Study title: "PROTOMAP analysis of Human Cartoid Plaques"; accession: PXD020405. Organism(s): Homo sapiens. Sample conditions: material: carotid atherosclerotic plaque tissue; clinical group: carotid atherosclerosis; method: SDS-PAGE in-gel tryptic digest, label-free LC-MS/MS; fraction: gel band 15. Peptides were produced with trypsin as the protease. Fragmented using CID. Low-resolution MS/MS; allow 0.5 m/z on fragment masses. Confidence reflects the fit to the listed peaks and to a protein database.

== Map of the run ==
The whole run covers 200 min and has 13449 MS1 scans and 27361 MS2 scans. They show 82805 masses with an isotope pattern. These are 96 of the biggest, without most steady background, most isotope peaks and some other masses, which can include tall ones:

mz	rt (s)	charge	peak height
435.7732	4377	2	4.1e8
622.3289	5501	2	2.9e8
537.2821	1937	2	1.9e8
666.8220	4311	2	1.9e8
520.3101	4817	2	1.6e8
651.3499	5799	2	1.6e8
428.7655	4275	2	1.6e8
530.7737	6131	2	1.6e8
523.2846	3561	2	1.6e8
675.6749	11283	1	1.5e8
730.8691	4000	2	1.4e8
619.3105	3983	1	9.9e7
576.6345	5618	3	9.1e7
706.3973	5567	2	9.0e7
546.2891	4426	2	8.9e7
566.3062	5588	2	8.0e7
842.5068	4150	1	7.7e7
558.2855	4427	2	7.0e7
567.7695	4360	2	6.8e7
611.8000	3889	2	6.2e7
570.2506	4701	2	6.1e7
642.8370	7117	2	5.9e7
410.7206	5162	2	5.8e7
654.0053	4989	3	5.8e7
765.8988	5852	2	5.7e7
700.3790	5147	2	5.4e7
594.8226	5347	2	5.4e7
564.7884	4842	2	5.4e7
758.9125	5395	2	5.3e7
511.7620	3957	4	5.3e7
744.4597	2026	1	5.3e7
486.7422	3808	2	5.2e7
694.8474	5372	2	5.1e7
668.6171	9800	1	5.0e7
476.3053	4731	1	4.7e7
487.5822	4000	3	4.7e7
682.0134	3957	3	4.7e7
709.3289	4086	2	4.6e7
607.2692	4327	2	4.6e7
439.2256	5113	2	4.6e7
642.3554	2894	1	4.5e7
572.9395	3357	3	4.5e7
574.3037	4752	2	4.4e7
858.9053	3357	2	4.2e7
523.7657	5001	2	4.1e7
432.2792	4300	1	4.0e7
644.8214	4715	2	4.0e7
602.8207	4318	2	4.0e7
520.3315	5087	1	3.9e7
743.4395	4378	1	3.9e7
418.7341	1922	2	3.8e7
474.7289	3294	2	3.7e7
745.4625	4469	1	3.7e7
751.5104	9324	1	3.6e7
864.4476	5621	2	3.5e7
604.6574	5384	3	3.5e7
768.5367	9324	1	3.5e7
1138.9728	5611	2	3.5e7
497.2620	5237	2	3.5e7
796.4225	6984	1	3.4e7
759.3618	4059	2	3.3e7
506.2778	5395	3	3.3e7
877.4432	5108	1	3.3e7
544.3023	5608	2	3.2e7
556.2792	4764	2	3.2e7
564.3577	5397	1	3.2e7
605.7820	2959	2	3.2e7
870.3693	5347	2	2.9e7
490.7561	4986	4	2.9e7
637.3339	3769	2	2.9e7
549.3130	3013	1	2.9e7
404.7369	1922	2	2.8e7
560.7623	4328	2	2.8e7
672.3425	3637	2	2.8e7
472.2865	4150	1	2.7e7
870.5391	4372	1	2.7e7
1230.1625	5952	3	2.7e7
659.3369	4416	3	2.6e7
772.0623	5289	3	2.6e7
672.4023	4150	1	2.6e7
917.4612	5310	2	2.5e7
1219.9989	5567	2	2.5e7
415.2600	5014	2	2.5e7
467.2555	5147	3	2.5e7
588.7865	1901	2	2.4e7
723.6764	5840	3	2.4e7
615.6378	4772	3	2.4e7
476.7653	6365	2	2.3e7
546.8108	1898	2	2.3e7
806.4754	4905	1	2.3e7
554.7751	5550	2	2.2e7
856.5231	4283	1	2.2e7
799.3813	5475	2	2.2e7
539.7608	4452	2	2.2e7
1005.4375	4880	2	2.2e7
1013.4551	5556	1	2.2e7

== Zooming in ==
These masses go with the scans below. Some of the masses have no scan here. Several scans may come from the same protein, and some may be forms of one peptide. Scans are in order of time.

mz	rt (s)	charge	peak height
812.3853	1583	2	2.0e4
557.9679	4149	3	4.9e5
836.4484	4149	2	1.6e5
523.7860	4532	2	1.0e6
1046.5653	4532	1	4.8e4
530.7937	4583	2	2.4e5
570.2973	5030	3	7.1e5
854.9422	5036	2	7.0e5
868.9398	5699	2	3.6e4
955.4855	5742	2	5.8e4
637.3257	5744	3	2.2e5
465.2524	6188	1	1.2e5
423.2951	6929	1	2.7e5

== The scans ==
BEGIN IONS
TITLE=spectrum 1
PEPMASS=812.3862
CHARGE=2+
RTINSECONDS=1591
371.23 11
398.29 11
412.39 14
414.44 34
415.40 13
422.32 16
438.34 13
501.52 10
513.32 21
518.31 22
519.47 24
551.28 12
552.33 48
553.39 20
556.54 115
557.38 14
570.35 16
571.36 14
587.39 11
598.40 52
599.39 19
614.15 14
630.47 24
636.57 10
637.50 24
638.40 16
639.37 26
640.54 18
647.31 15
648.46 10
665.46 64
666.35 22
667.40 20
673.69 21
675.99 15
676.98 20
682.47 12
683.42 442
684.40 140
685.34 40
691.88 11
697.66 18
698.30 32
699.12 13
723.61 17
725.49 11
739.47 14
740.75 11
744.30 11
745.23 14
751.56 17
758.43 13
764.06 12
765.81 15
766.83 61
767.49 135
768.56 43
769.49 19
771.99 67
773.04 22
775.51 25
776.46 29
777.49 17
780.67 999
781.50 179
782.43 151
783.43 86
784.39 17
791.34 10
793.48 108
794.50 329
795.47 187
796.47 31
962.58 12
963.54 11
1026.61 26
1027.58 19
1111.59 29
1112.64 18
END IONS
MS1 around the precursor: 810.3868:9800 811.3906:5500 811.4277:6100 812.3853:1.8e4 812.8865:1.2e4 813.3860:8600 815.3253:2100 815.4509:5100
What each peak is: 598.40 = y5; 1111.59 = y9; 556.54 = y9²⁺; 513.32 = b4; 1026.61 = b8; 599.39 = y5 iso1; 1027.58 = b8 iso1; 1112.64 = y9 iso1
Candidates, best first:
* M(ox)LHDNRNEPTQPR (0.90)
From: Isoform 2 of PDZ and LIM domain protein 3 (PDLIM3, Q53GG5-2) (or a close relative)

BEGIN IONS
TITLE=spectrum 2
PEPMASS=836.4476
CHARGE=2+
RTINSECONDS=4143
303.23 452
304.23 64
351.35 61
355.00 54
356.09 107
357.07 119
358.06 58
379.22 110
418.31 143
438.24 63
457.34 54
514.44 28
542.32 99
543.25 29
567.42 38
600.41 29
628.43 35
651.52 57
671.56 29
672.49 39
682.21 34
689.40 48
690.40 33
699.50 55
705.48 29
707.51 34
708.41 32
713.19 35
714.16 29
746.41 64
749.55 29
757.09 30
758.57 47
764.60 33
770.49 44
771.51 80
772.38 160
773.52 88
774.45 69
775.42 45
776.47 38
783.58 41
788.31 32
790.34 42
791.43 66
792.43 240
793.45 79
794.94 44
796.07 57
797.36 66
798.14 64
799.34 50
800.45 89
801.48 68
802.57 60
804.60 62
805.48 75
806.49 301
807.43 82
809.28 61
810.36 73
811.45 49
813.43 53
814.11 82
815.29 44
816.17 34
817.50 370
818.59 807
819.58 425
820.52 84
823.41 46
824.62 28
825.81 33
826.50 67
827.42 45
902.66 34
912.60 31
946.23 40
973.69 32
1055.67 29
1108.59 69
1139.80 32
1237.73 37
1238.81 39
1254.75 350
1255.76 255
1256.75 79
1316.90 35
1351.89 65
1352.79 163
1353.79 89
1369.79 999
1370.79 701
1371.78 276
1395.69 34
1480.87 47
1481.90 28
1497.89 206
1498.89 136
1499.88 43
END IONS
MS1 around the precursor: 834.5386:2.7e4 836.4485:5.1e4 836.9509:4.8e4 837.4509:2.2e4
What each peak is: 303.23 = y2; 418.31 = y3; 356.09 = b3; 600.41 = b5; 699.50 = b6; 770.49 = b7; 912.60 = b9; 1139.80 = b11; 1254.75 = b12; 1369.79 = b13; 1497.89 = b14; 628.43 = y5-H2O; 1055.67 = y10-NH3; 1237.73 = b12-NH3; 1352.79 = b13-NH3; 1480.87 = b14-NH3; 671.56 = a6; 1255.76 = b12 iso1; 1353.79 = b13-NH3 iso1; 1370.79 = b13 iso1; 1481.90 = b14-NH3 iso1; 1498.89 = b14 iso1
Candidates, best first:
* RAQPFVAAANIDDKR (0.99)
From: Isoform 2 of PDZ and LIM domain protein 3 (PDLIM3, Q53GG5-2) (or a close relative)

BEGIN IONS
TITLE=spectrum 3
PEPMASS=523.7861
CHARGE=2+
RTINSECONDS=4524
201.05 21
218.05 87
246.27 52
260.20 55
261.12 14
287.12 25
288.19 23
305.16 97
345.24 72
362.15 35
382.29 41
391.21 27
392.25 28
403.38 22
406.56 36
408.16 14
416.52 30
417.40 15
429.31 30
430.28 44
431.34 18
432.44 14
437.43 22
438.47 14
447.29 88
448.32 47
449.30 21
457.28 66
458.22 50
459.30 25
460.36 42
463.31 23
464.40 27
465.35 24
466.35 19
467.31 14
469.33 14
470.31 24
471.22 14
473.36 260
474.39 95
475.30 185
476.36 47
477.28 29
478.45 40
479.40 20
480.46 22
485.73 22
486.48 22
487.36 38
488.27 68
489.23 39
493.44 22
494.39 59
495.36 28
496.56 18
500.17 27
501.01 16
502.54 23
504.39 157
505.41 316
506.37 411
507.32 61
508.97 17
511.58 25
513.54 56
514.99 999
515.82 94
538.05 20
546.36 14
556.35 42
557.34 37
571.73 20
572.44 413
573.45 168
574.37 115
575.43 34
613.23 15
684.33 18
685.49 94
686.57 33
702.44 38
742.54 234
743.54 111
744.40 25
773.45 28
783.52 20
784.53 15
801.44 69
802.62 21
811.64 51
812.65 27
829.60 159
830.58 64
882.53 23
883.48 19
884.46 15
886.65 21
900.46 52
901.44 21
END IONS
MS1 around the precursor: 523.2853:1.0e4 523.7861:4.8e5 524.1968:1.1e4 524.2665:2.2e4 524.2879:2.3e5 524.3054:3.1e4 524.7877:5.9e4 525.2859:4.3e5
What each peak is: 246.27 = y2; 345.24 = y3; 473.36 = y5; 572.44 = y6; 685.49 = y7; 742.54 = y8; 829.60 = y9; 886.65 = y10; 218.05 = b2; 305.16 = b3; 362.15 = b4; 475.30 = b5; 574.37 = b6; 702.44 = b8; 801.44 = b9; 900.46 = b10; 811.64 = y9-H2O; 287.12 = b3-H2O; 457.28 = b5-H2O; 556.35 = b6-H2O; 882.53 = b10-H2O; 447.29 = a5; 514.99 = parent-H2O²⁺; 474.39 = y5 iso1; 476.36 = b5 iso1; 573.45 = y6 iso1; 575.43 = b6 iso1; 686.57 = y7 iso1; 743.54 = y8 iso1; 802.62 = b9 iso1; 812.65 = y9-H2O iso1; 830.58 = y9 iso1; 901.44 = b10 iso1
Candidates, best first:
* C(cam)GSGIVGAVVK (0.99)
From: Isoform 2 of PDZ and LIM domain protein 3 (PDLIM3, Q53GG5-2) (or a close relative)

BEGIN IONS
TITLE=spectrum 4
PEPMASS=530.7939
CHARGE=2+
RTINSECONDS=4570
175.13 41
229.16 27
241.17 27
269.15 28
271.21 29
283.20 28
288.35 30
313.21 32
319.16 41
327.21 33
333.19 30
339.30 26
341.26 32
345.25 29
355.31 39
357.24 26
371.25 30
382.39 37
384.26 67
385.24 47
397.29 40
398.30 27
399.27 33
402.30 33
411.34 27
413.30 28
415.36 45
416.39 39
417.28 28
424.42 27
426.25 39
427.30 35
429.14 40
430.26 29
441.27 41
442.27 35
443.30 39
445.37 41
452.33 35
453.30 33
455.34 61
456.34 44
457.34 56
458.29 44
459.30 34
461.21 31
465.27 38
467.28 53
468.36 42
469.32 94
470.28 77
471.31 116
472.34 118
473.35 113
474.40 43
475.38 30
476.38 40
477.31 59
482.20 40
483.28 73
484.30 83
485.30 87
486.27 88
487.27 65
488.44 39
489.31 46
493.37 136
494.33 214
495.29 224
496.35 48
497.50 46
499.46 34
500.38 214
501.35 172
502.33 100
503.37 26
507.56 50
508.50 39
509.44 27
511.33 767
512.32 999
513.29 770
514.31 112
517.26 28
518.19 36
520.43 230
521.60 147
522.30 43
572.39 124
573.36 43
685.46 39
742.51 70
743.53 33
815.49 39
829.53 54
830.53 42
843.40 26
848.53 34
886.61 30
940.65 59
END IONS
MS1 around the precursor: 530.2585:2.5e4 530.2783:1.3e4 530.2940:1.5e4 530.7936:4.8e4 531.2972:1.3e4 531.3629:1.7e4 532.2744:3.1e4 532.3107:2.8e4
What each peak is: 345.25 = y3; 572.39 = y6; 685.46 = y7; 742.51 = y8; 829.53 = y9; 319.16 = b3; 489.31 = b5; 815.49 = b9; 471.31 = b5-H2O; 573.36 = y6 iso1; 743.53 = y8 iso1
Candidates, best first:
* C(pam)GSGIVGAVVK (0.40)
From: Isoform 2 of PDZ and LIM domain protein 3 (PDLIM3, Q53GG5-2) (or a close relative), if the peptide is right

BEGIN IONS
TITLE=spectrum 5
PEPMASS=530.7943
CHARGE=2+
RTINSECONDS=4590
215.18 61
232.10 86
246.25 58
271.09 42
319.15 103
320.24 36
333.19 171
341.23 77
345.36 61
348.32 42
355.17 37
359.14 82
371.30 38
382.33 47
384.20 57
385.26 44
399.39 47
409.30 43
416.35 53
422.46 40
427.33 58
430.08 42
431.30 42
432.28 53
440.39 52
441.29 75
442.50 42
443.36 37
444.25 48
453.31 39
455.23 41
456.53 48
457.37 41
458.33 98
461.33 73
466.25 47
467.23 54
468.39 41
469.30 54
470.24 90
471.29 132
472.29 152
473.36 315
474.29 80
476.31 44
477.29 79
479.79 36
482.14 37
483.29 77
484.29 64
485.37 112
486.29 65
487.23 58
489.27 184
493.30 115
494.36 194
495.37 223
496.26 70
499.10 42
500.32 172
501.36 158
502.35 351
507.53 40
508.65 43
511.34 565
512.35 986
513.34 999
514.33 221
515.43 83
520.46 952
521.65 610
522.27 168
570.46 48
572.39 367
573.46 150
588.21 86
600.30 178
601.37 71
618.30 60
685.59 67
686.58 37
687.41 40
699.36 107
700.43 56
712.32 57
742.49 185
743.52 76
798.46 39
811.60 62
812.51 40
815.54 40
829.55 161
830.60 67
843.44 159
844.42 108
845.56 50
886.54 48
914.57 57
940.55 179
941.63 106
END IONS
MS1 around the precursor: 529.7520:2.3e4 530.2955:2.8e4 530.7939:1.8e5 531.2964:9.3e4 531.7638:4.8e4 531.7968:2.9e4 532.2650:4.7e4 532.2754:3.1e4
Compared with scan 3, the neutral mass is about 14.02 Da heavier. Recurring here: that scan's y2, y3, y5, y6, y7, y8 and y9. Shifted by that mass: scan 3's b2 to 232.10, b3 to 319.15, b5 to 489.27, b6 to 588.21, b10 to 914.57.
What each peak is: 246.25 = y2; 345.36 = y3; 416.35 = y4; 473.36 = y5; 572.39 = y6; 685.59 = y7; 742.49 = y8; 829.55 = y9; 232.10 = b2; 319.15 = b3; 489.27 = b5; 588.21 = b6; 914.57 = b10; 811.60 = y9-H2O; 471.29 = b5-H2O; 474.29 = y5 iso1; 573.46 = y6 iso1; 686.58 = y7 iso1; 743.52 = y8 iso1; 830.60 = y9 iso1
Candidates, best first:
* C(pam)GSGIVGAVVK (0.90)
From: Isoform 2 of PDZ and LIM domain protein 3 (PDLIM3, Q53GG5-2) (or a close relative)

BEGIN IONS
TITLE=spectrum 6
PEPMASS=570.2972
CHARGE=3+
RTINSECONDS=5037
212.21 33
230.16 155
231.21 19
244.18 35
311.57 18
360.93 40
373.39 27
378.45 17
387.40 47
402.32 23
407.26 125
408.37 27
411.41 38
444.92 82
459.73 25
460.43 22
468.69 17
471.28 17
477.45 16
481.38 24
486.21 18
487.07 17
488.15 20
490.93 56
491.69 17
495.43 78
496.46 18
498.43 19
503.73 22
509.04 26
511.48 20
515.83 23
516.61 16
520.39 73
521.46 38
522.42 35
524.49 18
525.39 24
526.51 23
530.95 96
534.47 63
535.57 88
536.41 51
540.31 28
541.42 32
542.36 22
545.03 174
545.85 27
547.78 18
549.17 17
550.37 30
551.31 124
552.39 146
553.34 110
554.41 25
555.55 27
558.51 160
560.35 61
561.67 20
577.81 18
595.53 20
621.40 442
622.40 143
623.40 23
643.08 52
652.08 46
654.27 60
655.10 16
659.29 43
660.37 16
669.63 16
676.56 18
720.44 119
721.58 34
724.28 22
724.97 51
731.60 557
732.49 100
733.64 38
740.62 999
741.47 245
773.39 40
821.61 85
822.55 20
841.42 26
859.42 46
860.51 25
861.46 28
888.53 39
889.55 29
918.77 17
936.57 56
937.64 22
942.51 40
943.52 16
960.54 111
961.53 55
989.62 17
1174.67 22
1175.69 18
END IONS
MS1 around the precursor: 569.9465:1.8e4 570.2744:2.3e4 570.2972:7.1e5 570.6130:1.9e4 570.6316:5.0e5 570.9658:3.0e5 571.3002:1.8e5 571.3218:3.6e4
What each peak is: 244.18 = y2; 407.26 = y3; 520.39 = y4; 621.40 = y5; 720.44 = y6; 821.61 = y7; 411.41 = y7²⁺; 936.57 = y8; 550.37 = y9²⁺; 740.62 = y13²⁺; 230.16 = b2; 773.39 = b7; 387.40 = b7²⁺; 888.53 = b8; 444.92 = b8²⁺; 495.43 = b9²⁺; 545.03 = b10²⁺; 731.60 = y13-H2O²⁺; 212.21 = b2-H2O; 530.95 = y14-H2O³⁺ or y14-NH3³⁺; 408.37 = y3 iso1; 622.40 = y5 iso1; 721.58 = y6 iso1; 822.55 = y7 iso1; 937.64 = y8 iso1
Candidates, best first:
* TKPPEGYDTVTLYPK (0.99)
From: Isoform 2 of PDZ and LIM domain protein 3 (PDLIM3, Q53GG5-2) (or a close relative)

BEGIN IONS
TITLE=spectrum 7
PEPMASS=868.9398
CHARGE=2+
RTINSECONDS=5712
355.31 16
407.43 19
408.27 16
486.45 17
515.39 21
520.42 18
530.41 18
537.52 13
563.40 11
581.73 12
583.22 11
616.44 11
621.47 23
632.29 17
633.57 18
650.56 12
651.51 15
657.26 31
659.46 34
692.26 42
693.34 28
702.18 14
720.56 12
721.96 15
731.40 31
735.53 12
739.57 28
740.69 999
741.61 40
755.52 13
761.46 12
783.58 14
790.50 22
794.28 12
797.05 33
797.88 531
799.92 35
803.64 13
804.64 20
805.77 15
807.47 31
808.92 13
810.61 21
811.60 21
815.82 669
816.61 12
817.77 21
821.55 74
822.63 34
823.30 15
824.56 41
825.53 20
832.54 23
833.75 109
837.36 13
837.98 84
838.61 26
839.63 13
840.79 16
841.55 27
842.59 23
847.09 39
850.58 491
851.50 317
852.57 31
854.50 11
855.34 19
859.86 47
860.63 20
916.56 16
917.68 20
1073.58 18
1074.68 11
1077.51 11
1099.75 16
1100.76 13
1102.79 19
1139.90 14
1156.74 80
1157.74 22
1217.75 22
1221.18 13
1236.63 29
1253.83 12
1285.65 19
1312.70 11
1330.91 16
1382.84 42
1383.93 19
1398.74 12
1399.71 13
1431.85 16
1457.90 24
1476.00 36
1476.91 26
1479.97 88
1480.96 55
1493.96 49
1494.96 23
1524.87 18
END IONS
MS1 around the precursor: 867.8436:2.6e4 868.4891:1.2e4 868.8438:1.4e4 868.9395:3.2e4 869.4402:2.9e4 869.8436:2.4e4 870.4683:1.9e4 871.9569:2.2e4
What each peak is: 821.55 = y7; 1156.74 = y10; 1382.84 = y12; 692.26 = y12²⁺; 1479.97 = y13; 740.69 = y13²⁺; 1217.75 = b11; 1493.96 = b13; 1476.00 = b13-H2O; 822.63 = y7 iso1; 1157.74 = y10 iso1; 1383.93 = y12 iso1; 1480.96 = y13 iso1; 1494.96 = b13 iso1
Candidates, best first:
* (fo)-TKPPEGYDTVTLYPK (0.85)
From: Isoform 2 of PDZ and LIM domain protein 3 (PDLIM3, Q53GG5-2) (or a close relative)

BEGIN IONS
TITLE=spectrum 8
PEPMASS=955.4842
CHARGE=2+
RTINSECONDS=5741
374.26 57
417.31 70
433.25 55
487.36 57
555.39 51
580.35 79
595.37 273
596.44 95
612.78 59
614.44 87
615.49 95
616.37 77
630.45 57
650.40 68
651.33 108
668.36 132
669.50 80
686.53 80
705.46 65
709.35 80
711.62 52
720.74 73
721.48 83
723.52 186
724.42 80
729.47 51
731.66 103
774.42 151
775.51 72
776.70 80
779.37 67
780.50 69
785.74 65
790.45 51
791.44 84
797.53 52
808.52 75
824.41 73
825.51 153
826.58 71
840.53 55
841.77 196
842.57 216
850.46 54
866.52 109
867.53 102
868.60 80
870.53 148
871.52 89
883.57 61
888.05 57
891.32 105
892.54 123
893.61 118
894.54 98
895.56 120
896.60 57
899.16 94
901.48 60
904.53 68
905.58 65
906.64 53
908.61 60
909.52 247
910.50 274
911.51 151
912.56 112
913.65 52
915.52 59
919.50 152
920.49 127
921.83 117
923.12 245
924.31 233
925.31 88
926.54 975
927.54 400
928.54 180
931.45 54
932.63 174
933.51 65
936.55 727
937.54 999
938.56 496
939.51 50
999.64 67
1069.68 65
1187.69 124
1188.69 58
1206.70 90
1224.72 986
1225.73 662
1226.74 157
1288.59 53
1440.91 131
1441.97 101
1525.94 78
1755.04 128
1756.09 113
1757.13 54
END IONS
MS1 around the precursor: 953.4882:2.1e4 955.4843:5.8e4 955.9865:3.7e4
What each peak is: 595.37 = y6; 723.52 = y7; 870.53 = y8; 999.64 = y9; 1224.72 = y11; 1440.91 = y13; 899.16 = y16²⁺; 686.53 = b6; 1187.69 = b10; 1525.94 = b13; 1755.04 = b16; 705.46 = y7-H2O; 1206.70 = y11-H2O; 668.36 = b6-H2O; 883.57 = a8; 596.44 = y6 iso1; 724.42 = y7 iso1; 871.52 = y8 iso1; 1188.69 = b10 iso1; 1225.73 = y11 iso1; 1441.97 = y13 iso1; 1756.09 = b16 iso1
Candidates, best first:
* INLESEPQEFKPIGTAH (0.99)
From: Isoform 2 of PDZ and LIM domain protein 3 (PDLIM3, Q53GG5-2) (or a close relative)

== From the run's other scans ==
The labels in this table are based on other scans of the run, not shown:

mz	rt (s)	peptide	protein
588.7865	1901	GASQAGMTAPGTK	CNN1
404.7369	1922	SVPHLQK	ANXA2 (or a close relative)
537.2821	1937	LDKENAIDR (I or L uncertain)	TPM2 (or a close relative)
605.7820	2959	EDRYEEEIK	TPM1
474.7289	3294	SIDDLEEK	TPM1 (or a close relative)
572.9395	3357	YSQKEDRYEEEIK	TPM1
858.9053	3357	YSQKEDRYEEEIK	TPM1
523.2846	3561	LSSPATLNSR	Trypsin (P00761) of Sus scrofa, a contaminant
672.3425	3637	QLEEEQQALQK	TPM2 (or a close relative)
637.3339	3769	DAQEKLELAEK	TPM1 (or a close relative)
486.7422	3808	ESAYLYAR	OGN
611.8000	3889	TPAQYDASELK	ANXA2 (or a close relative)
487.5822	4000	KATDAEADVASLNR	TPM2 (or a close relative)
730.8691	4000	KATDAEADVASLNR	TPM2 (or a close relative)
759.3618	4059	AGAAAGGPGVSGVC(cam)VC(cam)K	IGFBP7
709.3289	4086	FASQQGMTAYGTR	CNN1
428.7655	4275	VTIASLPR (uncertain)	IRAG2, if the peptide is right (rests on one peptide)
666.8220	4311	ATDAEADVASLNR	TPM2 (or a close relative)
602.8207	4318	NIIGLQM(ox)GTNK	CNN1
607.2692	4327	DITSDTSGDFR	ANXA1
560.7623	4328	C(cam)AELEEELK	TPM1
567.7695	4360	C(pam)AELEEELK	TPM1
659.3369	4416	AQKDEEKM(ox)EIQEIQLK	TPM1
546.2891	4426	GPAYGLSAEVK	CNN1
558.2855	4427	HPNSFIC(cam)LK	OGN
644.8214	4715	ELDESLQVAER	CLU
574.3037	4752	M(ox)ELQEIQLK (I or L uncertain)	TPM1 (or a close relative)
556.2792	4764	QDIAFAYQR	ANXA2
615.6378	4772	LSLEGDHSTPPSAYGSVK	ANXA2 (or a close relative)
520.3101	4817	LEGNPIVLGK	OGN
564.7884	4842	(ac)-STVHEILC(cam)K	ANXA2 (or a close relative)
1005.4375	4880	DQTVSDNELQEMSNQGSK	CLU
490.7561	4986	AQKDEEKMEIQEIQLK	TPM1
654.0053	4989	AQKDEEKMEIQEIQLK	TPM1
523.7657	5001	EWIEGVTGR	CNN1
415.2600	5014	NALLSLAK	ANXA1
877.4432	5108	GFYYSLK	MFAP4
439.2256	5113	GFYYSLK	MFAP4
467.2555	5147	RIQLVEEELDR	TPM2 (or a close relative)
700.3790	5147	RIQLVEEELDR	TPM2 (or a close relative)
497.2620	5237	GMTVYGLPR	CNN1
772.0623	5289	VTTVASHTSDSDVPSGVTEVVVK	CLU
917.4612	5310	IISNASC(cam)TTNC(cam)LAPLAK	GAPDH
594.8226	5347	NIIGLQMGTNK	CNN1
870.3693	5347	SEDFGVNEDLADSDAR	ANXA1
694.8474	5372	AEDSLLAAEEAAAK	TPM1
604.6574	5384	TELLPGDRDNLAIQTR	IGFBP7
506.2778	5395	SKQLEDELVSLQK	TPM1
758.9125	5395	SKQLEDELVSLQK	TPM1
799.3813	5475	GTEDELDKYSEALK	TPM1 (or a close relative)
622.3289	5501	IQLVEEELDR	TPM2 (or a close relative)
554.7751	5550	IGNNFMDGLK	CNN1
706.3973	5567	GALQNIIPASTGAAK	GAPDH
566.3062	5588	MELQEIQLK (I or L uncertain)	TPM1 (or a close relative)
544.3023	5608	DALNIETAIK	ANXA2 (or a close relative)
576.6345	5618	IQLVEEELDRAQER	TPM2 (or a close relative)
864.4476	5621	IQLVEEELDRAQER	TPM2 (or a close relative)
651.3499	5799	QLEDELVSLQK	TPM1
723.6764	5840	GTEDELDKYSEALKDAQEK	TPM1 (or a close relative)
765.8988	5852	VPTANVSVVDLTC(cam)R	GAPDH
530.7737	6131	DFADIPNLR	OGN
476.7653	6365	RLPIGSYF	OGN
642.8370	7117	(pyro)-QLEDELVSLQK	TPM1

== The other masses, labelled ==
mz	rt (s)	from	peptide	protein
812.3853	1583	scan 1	M(ox)LHDNRNEPTQPR	PDLIM3 (or a close relative)
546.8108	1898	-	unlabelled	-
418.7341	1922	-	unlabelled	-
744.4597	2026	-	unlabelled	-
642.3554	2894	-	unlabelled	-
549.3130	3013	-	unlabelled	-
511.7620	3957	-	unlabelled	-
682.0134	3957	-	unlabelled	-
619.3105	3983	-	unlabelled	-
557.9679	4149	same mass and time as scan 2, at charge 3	RAQPFVAAANIDDKR	PDLIM3 (or a close relative)
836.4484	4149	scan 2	RAQPFVAAANIDDKR	PDLIM3 (or a close relative)
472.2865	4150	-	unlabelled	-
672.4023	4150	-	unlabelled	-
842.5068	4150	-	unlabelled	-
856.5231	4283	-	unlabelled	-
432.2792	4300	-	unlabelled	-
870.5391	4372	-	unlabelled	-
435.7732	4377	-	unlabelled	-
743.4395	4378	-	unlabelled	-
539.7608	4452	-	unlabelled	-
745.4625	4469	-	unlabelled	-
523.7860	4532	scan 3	C(cam)GSGIVGAVVK	PDLIM3 (or a close relative)
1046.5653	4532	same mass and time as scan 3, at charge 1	C(cam)GSGIVGAVVK	PDLIM3 (or a close relative)
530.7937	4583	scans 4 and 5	C(pam)GSGIVGAVVK	PDLIM3 (or a close relative)
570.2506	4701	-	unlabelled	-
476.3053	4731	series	probably a PEG-type polymer or detergent, in a series with steps of C2H4O	-
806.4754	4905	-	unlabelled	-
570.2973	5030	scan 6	TKPPEGYDTVTLYPK	PDLIM3 (or a close relative)
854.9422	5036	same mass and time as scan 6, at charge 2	TKPPEGYDTVTLYPK	PDLIM3 (or a close relative)
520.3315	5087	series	probably a PEG-type polymer or detergent, in a series with steps of C2H4O	-
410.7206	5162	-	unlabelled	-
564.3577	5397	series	probably a PEG-type polymer or detergent, in a series with steps of C2H4O	-
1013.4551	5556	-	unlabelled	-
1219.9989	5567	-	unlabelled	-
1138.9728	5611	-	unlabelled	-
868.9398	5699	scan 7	(fo)-TKPPEGYDTVTLYPK	PDLIM3 (or a close relative)
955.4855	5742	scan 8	INLESEPQEFKPIGTAH	PDLIM3 (or a close relative)
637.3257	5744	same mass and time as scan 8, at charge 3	INLESEPQEFKPIGTAH	PDLIM3 (or a close relative)
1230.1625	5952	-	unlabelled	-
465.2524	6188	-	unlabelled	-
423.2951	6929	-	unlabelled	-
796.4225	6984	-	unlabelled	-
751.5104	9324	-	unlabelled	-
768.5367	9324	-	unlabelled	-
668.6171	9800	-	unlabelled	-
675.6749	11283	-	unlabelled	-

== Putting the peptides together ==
- Scans 1, 2, 3, 5, 6, 7 and 8: 5 peptides of Isoform 2 of PDZ and LIM domain protein 3 (PDLIM3, Q53GG5-2). These scans cover residues 103-119, 122-136, 188-200, 249-259 and 301-315 of its 316 residues. Each could also come from a close relative. Scan 4 may belong here too.